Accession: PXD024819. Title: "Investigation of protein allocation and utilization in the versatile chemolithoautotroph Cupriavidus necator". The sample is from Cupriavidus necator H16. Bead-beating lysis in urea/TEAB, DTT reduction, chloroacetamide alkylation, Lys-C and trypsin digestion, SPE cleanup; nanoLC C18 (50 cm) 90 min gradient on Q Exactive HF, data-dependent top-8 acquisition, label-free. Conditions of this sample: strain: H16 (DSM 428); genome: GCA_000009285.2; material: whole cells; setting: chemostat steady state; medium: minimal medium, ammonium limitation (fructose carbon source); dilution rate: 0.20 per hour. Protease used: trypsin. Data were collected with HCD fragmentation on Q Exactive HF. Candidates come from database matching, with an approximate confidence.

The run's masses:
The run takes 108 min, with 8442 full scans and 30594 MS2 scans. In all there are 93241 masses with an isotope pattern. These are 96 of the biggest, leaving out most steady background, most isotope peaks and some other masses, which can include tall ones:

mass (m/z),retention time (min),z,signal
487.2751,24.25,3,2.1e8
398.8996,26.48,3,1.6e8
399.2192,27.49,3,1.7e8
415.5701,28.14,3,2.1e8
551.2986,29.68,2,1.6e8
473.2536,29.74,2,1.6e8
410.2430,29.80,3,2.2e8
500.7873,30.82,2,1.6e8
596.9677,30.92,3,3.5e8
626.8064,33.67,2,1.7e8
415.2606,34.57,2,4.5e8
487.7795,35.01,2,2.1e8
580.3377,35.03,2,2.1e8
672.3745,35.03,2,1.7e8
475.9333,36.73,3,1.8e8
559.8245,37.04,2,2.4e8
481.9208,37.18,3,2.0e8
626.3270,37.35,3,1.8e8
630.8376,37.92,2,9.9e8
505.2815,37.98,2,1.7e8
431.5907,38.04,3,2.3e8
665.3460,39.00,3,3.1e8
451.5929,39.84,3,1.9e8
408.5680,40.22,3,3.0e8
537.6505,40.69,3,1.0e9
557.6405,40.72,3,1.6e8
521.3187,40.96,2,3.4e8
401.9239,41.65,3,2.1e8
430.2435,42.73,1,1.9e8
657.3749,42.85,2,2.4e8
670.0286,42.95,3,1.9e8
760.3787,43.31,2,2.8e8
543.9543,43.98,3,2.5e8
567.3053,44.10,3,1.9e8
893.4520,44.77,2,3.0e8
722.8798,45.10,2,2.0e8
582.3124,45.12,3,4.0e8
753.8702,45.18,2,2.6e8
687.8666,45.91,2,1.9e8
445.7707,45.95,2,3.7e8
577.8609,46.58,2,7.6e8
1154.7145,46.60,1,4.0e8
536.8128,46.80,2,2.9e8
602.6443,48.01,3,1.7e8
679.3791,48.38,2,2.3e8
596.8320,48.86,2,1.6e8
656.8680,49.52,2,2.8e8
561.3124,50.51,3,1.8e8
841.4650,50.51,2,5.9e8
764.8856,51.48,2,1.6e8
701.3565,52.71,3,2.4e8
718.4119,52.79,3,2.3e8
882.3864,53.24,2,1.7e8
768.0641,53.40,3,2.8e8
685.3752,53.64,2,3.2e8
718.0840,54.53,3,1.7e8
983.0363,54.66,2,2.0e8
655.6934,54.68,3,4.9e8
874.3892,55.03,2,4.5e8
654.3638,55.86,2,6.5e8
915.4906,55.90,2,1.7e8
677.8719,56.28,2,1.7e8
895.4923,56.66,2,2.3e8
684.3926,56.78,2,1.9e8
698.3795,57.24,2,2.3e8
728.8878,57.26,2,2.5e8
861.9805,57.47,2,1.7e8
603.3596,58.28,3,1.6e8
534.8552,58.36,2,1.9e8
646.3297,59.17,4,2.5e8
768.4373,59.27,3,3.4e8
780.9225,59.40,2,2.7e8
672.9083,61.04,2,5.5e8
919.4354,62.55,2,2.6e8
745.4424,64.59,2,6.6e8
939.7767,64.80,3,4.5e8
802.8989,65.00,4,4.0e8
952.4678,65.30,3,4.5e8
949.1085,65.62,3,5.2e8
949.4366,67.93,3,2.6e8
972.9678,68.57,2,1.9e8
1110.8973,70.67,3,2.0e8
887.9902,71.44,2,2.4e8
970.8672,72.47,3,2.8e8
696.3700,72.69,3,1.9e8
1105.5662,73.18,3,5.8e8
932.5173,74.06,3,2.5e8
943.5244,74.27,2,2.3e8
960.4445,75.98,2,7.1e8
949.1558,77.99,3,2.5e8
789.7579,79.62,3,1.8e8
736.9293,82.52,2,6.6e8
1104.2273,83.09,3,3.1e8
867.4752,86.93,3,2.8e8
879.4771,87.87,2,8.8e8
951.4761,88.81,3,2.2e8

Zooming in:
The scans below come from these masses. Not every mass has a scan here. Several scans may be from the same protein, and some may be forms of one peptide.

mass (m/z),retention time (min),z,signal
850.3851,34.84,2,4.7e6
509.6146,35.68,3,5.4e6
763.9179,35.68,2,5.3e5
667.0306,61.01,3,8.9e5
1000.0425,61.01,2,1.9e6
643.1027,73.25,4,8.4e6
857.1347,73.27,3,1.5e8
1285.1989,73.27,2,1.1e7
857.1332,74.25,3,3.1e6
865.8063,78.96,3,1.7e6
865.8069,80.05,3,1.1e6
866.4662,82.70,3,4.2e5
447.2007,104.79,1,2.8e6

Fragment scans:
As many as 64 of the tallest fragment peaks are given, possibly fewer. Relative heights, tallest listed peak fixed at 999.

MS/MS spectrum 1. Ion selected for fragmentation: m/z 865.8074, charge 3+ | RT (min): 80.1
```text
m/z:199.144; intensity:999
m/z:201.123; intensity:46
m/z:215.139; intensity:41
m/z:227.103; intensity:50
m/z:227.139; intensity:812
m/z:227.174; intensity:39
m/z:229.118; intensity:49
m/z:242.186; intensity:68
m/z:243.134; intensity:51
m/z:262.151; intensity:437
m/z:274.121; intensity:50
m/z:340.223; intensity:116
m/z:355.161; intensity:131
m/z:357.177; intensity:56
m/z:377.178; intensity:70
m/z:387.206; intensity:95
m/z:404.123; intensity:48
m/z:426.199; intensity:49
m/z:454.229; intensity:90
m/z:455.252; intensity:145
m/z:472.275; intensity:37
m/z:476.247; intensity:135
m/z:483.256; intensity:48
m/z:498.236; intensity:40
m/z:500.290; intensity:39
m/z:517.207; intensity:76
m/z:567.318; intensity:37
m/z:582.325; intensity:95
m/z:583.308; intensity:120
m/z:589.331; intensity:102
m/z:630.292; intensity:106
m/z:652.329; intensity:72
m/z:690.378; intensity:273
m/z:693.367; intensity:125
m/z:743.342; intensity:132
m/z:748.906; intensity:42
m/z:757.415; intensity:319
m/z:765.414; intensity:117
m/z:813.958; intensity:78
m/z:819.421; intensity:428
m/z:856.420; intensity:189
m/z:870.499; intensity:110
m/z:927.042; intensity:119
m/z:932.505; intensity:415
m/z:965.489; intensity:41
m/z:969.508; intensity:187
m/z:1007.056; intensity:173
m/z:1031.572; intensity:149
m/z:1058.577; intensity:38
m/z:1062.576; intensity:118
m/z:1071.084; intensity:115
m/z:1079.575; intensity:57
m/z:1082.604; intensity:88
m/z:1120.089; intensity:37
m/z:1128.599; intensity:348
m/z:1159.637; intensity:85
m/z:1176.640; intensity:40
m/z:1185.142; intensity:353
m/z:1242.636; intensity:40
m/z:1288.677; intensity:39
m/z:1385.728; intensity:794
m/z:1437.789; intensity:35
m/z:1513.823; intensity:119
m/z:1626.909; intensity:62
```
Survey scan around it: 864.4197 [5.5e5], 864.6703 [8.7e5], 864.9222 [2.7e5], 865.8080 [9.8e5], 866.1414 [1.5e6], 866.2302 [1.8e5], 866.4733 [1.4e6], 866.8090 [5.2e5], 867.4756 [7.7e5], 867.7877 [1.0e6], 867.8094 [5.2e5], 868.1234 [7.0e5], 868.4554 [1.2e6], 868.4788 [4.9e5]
Interpreted peaks: a2 (199.144), internal-LD-CO (201.123), internal-TI (215.139), internal-PE (227.103), b2 (227.139), internal-LL (227.174), internal-LD (229.118), internal-LK (242.186), internal-IE (243.134), y2 (262.151), internal-C(+57.02)L (274.121), b3 (340.223), internal-PEQ (355.161), internal-LDQ (357.177), y3 (377.178), internal-C(+57.02)LL (387.206), internal-DQC(+57.02) (404.123), internal-PEQV (454.229), b4 (455.252), y4 (476.247), internal-KPEQ (483.256), internal-C(+57.02)LLL (500.290), internal-LDQC(+57.02) (517.207), internal-PEQVI (567.318), b5 (583.308), y5 (589.331), y6 (690.378), y12(2+) (693.367), b6 (743.342), y13-NH3(2+) (748.906), y13(2+) (757.415), y14(2+) (813.958), y7 (819.421), b7 (856.420), y15(2+) (870.499), y16(2+) (927.042), y8 (932.505), b8 (969.508), y17(2+) (1007.056), y9 (1031.572), y18-NH3(2+) (1062.576), y18(2+) (1071.084), y19-NH3(2+) (1120.089), y19(2+) (1128.599), y10 (1159.637), y20(2+) (1185.142), y11 (1288.677), y12 (1385.728), y13 (1513.823), y14 (1626.909)
Hits:
* (+26.02)-SLLDQC(+57.02)LLLKPEQVIETIVDSR	highly likely
Protein: NAD-reducing hydrogenase HoxS subunit alpha (hoxF, P22317)

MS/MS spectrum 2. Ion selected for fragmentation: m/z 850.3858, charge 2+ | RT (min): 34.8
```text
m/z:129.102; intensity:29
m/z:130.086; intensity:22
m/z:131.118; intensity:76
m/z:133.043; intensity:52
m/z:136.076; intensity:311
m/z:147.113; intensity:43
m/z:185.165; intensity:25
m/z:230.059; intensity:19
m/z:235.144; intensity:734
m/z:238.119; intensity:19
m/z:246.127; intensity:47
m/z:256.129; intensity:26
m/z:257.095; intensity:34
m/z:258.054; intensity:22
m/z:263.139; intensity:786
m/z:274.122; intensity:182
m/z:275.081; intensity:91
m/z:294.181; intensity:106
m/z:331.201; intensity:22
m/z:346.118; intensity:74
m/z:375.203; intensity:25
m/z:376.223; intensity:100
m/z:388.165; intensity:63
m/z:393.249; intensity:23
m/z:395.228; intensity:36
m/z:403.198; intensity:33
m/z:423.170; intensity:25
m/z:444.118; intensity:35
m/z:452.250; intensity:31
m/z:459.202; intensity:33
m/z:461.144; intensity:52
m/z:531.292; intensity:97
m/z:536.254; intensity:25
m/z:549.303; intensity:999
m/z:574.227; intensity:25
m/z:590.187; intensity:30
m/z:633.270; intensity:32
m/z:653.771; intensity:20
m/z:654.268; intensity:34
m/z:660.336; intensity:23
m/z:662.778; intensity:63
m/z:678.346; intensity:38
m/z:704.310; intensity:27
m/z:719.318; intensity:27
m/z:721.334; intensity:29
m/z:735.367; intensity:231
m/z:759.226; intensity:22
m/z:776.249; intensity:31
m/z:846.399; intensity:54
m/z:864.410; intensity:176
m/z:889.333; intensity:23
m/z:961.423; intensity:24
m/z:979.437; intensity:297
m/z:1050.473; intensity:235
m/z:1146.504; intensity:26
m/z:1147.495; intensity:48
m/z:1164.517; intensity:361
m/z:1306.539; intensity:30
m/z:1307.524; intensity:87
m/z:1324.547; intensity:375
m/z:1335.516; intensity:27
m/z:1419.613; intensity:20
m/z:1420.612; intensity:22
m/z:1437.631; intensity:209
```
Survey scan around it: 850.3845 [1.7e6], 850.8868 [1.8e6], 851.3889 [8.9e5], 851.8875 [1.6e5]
Interpreted peaks: y1-H2O (129.102), y1-NH3 (130.086), imm(C(cam)) (133.043), imm(Y) (136.076), y1 (147.113), a2 (235.144), internal-PGT-H2O (238.119), internal-IC(+57.02)-CO (246.127), internal-PGT (256.129), b2 (263.139), internal-IC(+57.02) (274.122), internal-C(+57.02)N (275.081), y2 (294.181), internal-C(+57.02)NA (346.118), b3 (376.223), internal-IC(+57.02)N (388.165), y3 (395.228), internal-PGTF (403.198), y4 (452.250), internal-IC(+57.02)NA (459.202), internal-C(+57.02)NAD (461.144), y5-H2O (531.292), b4 (536.254), y5 (549.303), b5-NH3 (633.270), y12-H2O(2+) (653.771), y12-NH3(2+) (654.268), y6-H2O (660.336), y12(2+) (662.778), y6 (678.346), b6-NH3 (704.310), y13(2+) (719.318), b6 (721.334), y7 (735.367), y8-H2O (846.399), y8 (864.410), y9-H2O (961.423), y9 (979.437), y10 (1050.473), y11-H2O (1146.504), y11-NH3 (1147.495), y11 (1164.517), y12-H2O (1306.539), y12-NH3 (1307.524), y12 (1324.547), y13-H2O (1419.613), y13-NH3 (1420.612), y13 (1437.631)
Hits:
* YVIC(+57.02)NADEGEPGTFK	almost certain
Protein: NAD-reducing hydrogenase HoxS subunit alpha (hoxF, P22317)

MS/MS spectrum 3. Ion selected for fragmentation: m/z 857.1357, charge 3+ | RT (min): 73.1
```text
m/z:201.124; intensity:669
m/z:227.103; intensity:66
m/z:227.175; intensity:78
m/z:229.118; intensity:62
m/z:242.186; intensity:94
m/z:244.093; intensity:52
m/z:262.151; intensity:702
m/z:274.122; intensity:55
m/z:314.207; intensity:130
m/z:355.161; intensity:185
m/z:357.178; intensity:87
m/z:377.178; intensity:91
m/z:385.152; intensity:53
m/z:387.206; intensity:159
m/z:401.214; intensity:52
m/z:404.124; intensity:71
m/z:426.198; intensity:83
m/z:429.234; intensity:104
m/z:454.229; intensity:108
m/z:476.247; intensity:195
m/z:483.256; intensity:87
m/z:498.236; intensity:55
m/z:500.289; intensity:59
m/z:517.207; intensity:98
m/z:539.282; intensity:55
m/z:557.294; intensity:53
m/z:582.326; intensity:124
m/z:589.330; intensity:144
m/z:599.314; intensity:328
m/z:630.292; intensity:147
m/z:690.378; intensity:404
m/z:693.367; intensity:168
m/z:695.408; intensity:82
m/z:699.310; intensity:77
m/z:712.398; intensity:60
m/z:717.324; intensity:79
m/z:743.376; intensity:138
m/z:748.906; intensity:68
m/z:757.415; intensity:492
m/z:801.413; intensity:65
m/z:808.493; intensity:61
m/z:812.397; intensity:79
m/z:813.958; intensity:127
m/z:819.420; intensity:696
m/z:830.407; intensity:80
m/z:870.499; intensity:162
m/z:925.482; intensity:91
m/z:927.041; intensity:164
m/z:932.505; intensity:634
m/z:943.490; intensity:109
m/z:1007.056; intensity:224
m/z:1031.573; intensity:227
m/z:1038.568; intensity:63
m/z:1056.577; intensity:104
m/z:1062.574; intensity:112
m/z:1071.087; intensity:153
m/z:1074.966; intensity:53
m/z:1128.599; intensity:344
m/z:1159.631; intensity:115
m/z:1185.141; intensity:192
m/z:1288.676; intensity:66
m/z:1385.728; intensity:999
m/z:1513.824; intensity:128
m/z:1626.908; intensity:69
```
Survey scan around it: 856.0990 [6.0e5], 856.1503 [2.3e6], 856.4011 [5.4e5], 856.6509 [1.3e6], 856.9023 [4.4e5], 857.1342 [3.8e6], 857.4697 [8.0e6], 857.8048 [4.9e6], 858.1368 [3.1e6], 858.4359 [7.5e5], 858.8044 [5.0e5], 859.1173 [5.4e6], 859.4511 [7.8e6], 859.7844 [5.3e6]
Compared with scan 1, this peptide measures about 26.02 Da lighter. Shared peaks include that scan's y14, y14(2+), y15(2+), y16(2+), y17(2+), y18(2+), y19(2+) and y20(2+). Shifted by that mass: that scan's b2 to 201.124, b3 to 314.207, b4 to 429.234, b5 to 557.294, b6 to 717.324.
Interpreted peaks: b2 (201.124), internal-PE (227.103), internal-LL (227.175), internal-LD (229.118), internal-LK (242.186), internal-DQ (244.093), y2 (262.151), internal-C(+57.02)L (274.122), b3 (314.207), internal-PEQ (355.161), internal-LDQ (357.178), y3 (377.178), internal-C(+57.02)LL (387.206), internal-DQC(+57.02) (404.124), b4 (429.234), internal-PEQV (454.229), y4 (476.247), internal-KPEQ (483.256), internal-C(+57.02)LLL (500.289), internal-LDQC(+57.02) (517.207), b5-H2O (539.282), b5 (557.294), y5 (589.330), y6 (690.378), y12(2+) (693.367), b6-H2O (699.310), b6 (717.324), y13-NH3(2+) (748.906), y13(2+) (757.415), y7-H2O (801.413), b7-H2O (812.397), y14(2+) (813.958), y7 (819.420), b7 (830.407), y15(2+) (870.499), b8-H2O (925.482), y16(2+) (927.041), y8 (932.505), b8 (943.490), y17(2+) (1007.056), y9 (1031.573), b9-H2O (1038.568), b9 (1056.577), y18-NH3(2+) (1062.574), y18(2+) (1071.087), y19(2+) (1128.599), y10 (1159.631), y20(2+) (1185.141), y11 (1288.676), y12 (1385.728), y13 (1513.824), y14 (1626.908)
Hits:
* SLLDQC(+57.02)LLLKPEQVIETIVDSR	almost certain
Protein: NAD-reducing hydrogenase HoxS subunit alpha (hoxF, P22317)

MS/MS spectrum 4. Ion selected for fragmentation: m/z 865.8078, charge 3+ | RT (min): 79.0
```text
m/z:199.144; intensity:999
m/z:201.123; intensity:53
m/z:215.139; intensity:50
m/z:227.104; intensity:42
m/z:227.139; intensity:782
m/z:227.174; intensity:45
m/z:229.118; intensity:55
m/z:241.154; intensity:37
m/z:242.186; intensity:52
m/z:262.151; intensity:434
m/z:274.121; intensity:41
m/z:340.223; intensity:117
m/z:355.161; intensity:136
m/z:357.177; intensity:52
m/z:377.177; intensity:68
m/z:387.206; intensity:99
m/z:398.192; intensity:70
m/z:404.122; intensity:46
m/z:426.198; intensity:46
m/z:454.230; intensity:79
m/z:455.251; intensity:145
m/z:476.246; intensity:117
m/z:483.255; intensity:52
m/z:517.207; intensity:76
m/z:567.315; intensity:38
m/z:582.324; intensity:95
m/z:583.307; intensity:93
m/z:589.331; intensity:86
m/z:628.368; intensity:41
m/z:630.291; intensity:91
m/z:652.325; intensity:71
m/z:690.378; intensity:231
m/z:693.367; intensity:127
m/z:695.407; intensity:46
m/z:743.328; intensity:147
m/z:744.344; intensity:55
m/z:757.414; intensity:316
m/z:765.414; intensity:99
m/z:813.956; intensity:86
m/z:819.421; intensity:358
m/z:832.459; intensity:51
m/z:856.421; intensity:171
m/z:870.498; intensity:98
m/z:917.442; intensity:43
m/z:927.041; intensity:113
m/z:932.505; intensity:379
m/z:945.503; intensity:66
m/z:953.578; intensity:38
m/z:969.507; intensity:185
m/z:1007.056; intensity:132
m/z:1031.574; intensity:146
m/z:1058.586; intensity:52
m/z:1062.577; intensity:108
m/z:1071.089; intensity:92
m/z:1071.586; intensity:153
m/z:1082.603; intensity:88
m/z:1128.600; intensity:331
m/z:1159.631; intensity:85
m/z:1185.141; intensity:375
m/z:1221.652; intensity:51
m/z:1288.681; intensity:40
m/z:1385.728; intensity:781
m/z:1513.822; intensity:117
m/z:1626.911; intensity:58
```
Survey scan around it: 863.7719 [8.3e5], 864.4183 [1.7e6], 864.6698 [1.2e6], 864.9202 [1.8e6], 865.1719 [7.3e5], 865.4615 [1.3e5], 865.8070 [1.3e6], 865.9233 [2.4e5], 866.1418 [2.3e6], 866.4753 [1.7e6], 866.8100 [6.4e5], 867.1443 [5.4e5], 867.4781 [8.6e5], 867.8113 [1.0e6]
The same precursor as scan 1. The peaks in common include scan 1's y14, y14(2+), y15(2+), y16(2+), y17(2+), y18(2+), y19(2+) and y20(2+).
Interpreted peaks: a2 (199.144), internal-LD-CO (201.123), internal-TI (215.139), internal-PE (227.104), b2 (227.139), internal-LL (227.174), internal-LD (229.118), internal-LK (242.186), y2 (262.151), internal-C(+57.02)L (274.121), b3 (340.223), internal-PEQ (355.161), internal-LDQ (357.177), y3 (377.177), internal-C(+57.02)LL (387.206), internal-DQC(+57.02) (404.122), internal-PEQV (454.230), b4 (455.251), y4 (476.246), internal-KPEQ (483.255), internal-LDQC(+57.02) (517.207), internal-PEQVI (567.315), b5 (583.307), y5 (589.331), y6 (690.378), y12(2+) (693.367), y13(2+) (757.414), y14(2+) (813.956), y7 (819.421), b14(2+) (832.459), b7 (856.421), y15(2+) (870.498), y16(2+) (927.041), y8 (932.505), b8 (969.507), y17(2+) (1007.056), y9 (1031.574), y18-NH3(2+) (1062.577), y18(2+) (1071.089), y18(2+) 13C (1071.586), y19(2+) (1128.600), y10 (1159.631), y20(2+) (1185.141), y11 (1288.681), y12 (1385.728), y13 (1513.822), y14 (1626.911)
Hits:
* (+26.02)-SLLDQC(+57.02)LLLKPEQVIETIVDSR	more likely than not
Protein: NAD-reducing hydrogenase HoxS subunit alpha (hoxF, P22317), if the peptide is right

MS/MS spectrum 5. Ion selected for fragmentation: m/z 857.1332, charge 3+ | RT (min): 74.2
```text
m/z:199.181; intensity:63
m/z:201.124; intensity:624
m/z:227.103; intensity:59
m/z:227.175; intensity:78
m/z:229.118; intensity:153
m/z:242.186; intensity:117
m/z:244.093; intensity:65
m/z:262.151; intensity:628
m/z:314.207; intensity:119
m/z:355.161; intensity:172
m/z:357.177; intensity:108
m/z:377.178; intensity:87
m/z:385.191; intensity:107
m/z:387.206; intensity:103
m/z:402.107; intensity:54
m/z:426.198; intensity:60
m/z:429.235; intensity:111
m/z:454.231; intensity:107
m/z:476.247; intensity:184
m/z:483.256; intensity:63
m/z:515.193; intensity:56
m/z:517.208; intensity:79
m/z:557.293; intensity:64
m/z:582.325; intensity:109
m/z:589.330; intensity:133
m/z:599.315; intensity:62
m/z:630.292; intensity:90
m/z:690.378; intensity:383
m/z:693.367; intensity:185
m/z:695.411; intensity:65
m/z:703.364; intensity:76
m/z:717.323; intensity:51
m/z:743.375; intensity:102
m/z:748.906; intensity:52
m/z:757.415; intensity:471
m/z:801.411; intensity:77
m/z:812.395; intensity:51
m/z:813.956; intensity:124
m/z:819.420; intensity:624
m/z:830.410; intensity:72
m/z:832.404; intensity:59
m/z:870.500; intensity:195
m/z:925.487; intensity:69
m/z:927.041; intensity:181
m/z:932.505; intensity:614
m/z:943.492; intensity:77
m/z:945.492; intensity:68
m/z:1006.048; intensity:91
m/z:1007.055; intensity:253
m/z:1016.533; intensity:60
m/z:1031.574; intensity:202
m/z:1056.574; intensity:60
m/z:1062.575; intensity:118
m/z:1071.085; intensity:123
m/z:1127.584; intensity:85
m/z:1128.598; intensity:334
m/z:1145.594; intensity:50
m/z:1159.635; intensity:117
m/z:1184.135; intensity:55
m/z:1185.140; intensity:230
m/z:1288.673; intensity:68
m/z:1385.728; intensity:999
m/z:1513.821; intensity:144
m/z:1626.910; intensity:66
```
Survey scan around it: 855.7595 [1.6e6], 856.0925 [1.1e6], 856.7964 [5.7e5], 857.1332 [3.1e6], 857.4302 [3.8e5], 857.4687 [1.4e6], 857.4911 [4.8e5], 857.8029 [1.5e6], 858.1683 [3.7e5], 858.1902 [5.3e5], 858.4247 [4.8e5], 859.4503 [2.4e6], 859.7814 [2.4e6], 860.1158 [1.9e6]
Same precursor as scan 3. The peaks in common include scan 3's y14, y14(2+), y15(2+), y16(2+), y17(2+), y18(2+), y19(2+) and y20(2+).
Interpreted peaks: internal-LL-CO (199.181), b2 (201.124), internal-PE (227.103), internal-LL (227.175), internal-LD (229.118), internal-LK (242.186), internal-DQ (244.093), y2 (262.151), b3 (314.207), internal-PEQ (355.161), internal-LDQ (357.177), y3 (377.178), internal-C(+57.02)LL (387.206), b4 (429.235), internal-PEQV (454.231), y4 (476.247), internal-KPEQ (483.256), internal-LDQC(+57.02) (517.208), b5 (557.293), y5 (589.330), y6 (690.378), y12(2+) (693.367), b6 (717.323), y13-NH3(2+) (748.906), y13(2+) (757.415), y7-H2O (801.411), b7-H2O (812.395), y14(2+) (813.956), y7 (819.420), b7 (830.410), y15(2+) (870.500), b8-H2O (925.487), y16(2+) (927.041), y8 (932.505), b8 (943.492), y17(2+) (1007.055), y9 (1031.574), b9 (1056.574), y18-NH3(2+) (1062.575), y18(2+) (1071.085), y19(2+) (1128.598), y10 (1159.635), y20(2+) (1185.140), y11 (1288.673), y12 (1385.728), y13 (1513.821), y14 (1626.910)
Hits:
* SLLDQC(+57.02)LLLKPEQVIETIVDSR	almost certain
Protein: NAD-reducing hydrogenase HoxS subunit alpha (hoxF, P22317)

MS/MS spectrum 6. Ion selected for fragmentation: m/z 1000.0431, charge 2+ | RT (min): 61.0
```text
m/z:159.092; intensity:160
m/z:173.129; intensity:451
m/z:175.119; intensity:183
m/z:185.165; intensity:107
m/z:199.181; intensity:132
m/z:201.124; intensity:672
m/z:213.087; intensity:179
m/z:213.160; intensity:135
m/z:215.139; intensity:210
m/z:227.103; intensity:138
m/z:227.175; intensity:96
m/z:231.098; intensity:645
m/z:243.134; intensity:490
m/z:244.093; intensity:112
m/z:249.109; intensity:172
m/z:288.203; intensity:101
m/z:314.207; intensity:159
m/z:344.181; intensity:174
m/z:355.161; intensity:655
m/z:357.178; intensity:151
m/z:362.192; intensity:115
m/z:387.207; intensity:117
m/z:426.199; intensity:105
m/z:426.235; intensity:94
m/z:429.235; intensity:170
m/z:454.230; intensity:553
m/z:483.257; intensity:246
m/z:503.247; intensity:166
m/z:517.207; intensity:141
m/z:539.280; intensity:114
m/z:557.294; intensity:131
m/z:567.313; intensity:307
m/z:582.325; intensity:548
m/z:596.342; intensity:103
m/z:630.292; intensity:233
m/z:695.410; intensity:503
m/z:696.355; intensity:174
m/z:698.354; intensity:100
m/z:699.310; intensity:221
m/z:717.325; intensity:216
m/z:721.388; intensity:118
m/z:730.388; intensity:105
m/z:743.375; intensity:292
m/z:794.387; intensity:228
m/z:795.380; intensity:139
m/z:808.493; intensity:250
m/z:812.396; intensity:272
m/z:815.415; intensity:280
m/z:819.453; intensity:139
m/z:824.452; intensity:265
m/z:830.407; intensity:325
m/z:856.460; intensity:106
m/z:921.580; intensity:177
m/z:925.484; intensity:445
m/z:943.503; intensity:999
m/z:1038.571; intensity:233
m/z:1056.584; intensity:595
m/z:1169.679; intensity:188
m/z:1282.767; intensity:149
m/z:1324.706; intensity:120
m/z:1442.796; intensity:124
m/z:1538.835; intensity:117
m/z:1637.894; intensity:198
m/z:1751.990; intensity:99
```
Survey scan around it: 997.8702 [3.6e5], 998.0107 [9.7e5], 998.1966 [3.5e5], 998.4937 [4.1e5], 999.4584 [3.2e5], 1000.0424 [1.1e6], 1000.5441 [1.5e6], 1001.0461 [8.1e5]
Against scan 5, the neutral mass is about 570.31 Da lighter. Recurring here: that scan's b2, b3, b4, b5, b6, b7 and b9. Shifted by that mass: that scan's y7 to 249.109 (y2 here), y8 to 362.192 (y3 here), y12 to 815.415 (y7 here).
Interpreted peaks: a2 (173.129), internal-VI-CO (185.165), internal-LL-CO (199.181), b2 (201.124), internal-VI (213.160), internal-IE-CO (215.139), internal-PE (227.103), internal-LL (227.175), y2-H2O (231.098), internal-IE (243.134), internal-DQ (244.093), y2 (249.109), b3 (314.207), y3-H2O (344.181), internal-PEQ (355.161), internal-LDQ (357.178), y3 (362.192), internal-C(+57.02)LL (387.207), b4 (429.235), internal-PEQV (454.230), internal-KPEQ (483.257), internal-LDQC(+57.02) (517.207), b5-H2O (539.280), b5 (557.294), internal-PEQVI (567.313), internal-PEQVIE (696.355), b6-H2O (699.310), b6 (717.325), b7-H2O (812.396), y7 (815.415), b14(2+) (819.453), b7 (830.407), b8-H2O (925.484), b9-H2O (1038.571), b9 (1056.584), y10 (1169.679), y11 (1282.767), y12 (1442.796), b13 (1538.835), b14 (1637.894)
Hits:
* SLLDQC(+57.02)LLLKPEQVIET	almost certain
Protein: NAD-reducing hydrogenase HoxS subunit alpha (hoxF, P22317)

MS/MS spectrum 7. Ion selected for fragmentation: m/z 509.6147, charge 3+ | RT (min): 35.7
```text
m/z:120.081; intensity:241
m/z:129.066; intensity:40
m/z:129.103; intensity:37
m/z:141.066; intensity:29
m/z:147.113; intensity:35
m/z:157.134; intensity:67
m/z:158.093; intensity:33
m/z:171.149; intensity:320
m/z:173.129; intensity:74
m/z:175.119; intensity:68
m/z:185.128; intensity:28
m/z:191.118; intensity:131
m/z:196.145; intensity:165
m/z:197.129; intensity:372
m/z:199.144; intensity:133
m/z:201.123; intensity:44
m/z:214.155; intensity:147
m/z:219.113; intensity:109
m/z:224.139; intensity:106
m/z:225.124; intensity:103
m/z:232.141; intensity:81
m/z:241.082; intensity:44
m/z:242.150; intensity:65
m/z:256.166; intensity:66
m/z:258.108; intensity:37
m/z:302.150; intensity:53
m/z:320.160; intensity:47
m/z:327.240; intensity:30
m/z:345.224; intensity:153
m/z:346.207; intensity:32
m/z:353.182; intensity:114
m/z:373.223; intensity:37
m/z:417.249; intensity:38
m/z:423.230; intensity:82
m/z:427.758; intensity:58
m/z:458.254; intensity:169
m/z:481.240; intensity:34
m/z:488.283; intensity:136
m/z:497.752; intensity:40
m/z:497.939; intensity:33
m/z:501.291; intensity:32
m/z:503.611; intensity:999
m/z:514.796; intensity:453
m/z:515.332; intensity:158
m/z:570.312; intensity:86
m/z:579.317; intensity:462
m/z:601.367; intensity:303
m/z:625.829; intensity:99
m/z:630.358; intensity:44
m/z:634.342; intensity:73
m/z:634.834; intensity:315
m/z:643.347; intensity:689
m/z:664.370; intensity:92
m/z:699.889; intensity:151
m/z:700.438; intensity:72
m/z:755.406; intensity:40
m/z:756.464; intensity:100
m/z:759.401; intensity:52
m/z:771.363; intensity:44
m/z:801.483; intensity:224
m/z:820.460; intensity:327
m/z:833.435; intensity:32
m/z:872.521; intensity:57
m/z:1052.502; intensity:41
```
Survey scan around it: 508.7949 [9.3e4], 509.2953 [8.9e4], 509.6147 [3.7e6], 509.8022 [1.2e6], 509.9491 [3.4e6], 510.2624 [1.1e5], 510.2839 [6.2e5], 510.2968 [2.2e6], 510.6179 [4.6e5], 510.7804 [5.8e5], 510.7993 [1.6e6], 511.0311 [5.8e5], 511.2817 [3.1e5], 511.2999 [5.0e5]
Interpreted peaks: y1-NH3 (158.093), y1 (175.119), a2 (214.155), b2-H2O (224.139), b2-NH3 (225.124), y2 (232.141), b2 (242.150), internal-QE (258.108), y3 (345.224), b3-NH3 (353.182), y8(2+) (458.254), b4-H2O (481.240), b8-H2O(2+) (497.752), prec-H2O(3+) (503.611), y9(2+) (514.796), y5 (515.332), y10-H2O(2+) (570.312), y10(2+) (579.317), y6 (630.358), y11-H2O(2+) (634.342), y11-NH3(2+) (634.834), y11(2+) (643.347), y12(2+) (699.889), y7 (759.401), b9-NH3 (1052.502)
Hits:
* QLQELREDGLLGR	almost certain
Protein: NAD-reducing hydrogenase HoxS subunit alpha (hoxF, P22317)

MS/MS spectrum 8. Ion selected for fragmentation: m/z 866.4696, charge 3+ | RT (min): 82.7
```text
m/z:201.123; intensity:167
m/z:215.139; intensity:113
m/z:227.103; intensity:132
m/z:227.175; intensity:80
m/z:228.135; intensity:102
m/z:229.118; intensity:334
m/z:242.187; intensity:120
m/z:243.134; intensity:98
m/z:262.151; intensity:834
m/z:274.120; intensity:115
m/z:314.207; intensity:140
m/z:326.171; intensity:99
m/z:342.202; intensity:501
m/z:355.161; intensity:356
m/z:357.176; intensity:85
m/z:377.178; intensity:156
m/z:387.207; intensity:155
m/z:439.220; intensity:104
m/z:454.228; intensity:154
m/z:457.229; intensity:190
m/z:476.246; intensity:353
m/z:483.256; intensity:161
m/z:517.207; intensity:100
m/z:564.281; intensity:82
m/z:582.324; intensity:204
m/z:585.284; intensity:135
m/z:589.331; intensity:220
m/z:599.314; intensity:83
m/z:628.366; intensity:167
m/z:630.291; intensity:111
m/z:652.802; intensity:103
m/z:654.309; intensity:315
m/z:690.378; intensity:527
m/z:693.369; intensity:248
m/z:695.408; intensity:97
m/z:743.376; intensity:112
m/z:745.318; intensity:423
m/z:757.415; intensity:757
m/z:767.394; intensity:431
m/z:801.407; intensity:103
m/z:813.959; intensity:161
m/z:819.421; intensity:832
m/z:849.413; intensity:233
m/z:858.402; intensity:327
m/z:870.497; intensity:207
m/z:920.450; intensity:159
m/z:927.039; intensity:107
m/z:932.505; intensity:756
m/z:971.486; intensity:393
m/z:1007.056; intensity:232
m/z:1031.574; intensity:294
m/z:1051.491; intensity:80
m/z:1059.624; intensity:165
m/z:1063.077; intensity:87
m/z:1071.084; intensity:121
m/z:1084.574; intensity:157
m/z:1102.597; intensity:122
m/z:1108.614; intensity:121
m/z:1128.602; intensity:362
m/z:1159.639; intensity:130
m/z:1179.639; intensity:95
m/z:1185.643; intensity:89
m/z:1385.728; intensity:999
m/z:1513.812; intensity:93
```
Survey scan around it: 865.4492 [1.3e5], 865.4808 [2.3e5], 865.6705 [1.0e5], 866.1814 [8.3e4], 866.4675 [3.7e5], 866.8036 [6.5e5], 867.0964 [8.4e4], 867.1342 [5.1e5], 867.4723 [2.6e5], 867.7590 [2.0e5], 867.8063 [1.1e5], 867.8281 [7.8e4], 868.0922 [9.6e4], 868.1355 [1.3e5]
Against scan 3, this peptide measures about 28.00 Da heavier. The peaks in common include that scan's y13, y13(2+), y14(2+), y15(2+), y16(2+), y17(2+), y18(2+) and y19(2+). Shifted by that mass: that scan's b2 to 229.118, b3 to 342.202, b4 to 457.229, b5 to 585.284, b6 to 745.318.
Interpreted peaks: a2 (201.123), internal-TI (215.139), internal-PE (227.103), internal-LL (227.175), internal-QV (228.135), b2 (229.118), internal-LK (242.187), internal-IE (243.134), y2 (262.151), internal-C(+57.02)L (274.120), a3 (314.207), b3 (342.202), internal-PEQ (355.161), internal-LDQ (357.176), y3 (377.178), internal-C(+57.02)LL (387.207), b4-H2O (439.220), internal-PEQV (454.228), b4 (457.229), y4 (476.246), internal-KPEQ (483.256), internal-LDQC(+57.02) (517.207), b5 (585.284), y5 (589.331), y6 (690.378), y12(2+) (693.369), b6 (745.318), y13(2+) (757.415), y7-H2O (801.407), y14(2+) (813.959), y7 (819.421), b7 (858.402), y15(2+) (870.497), y16(2+) (927.039), y8 (932.505), b8 (971.486), y17(2+) (1007.056), y9 (1031.574), y18(2+) (1071.084), b9 (1084.574), b19-NH3(2+) (1102.597), y19(2+) (1128.602), y10 (1159.639), y12 (1385.728), y13 (1513.812)
Hits:
* (+27.99)-SLLDQC(+57.02)LLLKPEQVIETIVDSR	more likely than not
* S(+27.99)LLDQC(+57.02)LLLKPEQVIETIVDSR	less likely
Protein: NAD-reducing hydrogenase HoxS subunit alpha (hoxF, P22317)

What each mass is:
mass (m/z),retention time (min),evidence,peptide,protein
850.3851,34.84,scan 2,YVIC(+57.02)NADEGEPGTFK,hoxF
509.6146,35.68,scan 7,QLQELREDGLLGR,hoxF
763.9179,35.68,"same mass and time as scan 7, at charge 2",QLQELREDGLLGR,hoxF
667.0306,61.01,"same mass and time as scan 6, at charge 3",SLLDQC(+57.02)LLLKPEQVIET,hoxF
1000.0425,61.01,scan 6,SLLDQC(+57.02)LLLKPEQVIET,hoxF
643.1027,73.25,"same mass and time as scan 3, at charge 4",SLLDQC(+57.02)LLLKPEQVIETIVDSR,hoxF
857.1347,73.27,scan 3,SLLDQC(+57.02)LLLKPEQVIETIVDSR,hoxF
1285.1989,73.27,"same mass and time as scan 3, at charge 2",SLLDQC(+57.02)LLLKPEQVIETIVDSR,hoxF
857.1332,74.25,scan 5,SLLDQC(+57.02)LLLKPEQVIETIVDSR,hoxF
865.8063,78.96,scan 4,(+26.02)-SLLDQC(+57.02)LLLKPEQVIETIVDSR (uncertain),"hoxF, if the peptide is right"
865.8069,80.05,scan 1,(+26.02)-SLLDQC(+57.02)LLLKPEQVIETIVDSR,hoxF
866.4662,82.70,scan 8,(+27.99)-SLLDQC(+57.02)LLLKPEQVIETIVDSR (site uncertain),hoxF
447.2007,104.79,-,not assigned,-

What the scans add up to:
- Scans 1, 2, 3, 5, 6, 7 and 8: 4 peptides of NAD-reducing hydrogenase HoxS subunit alpha (hoxF, P22317). These scans cover residues 195-216, 243-257 and 303-315 of its 602 residues. Scan 4 may belong here too.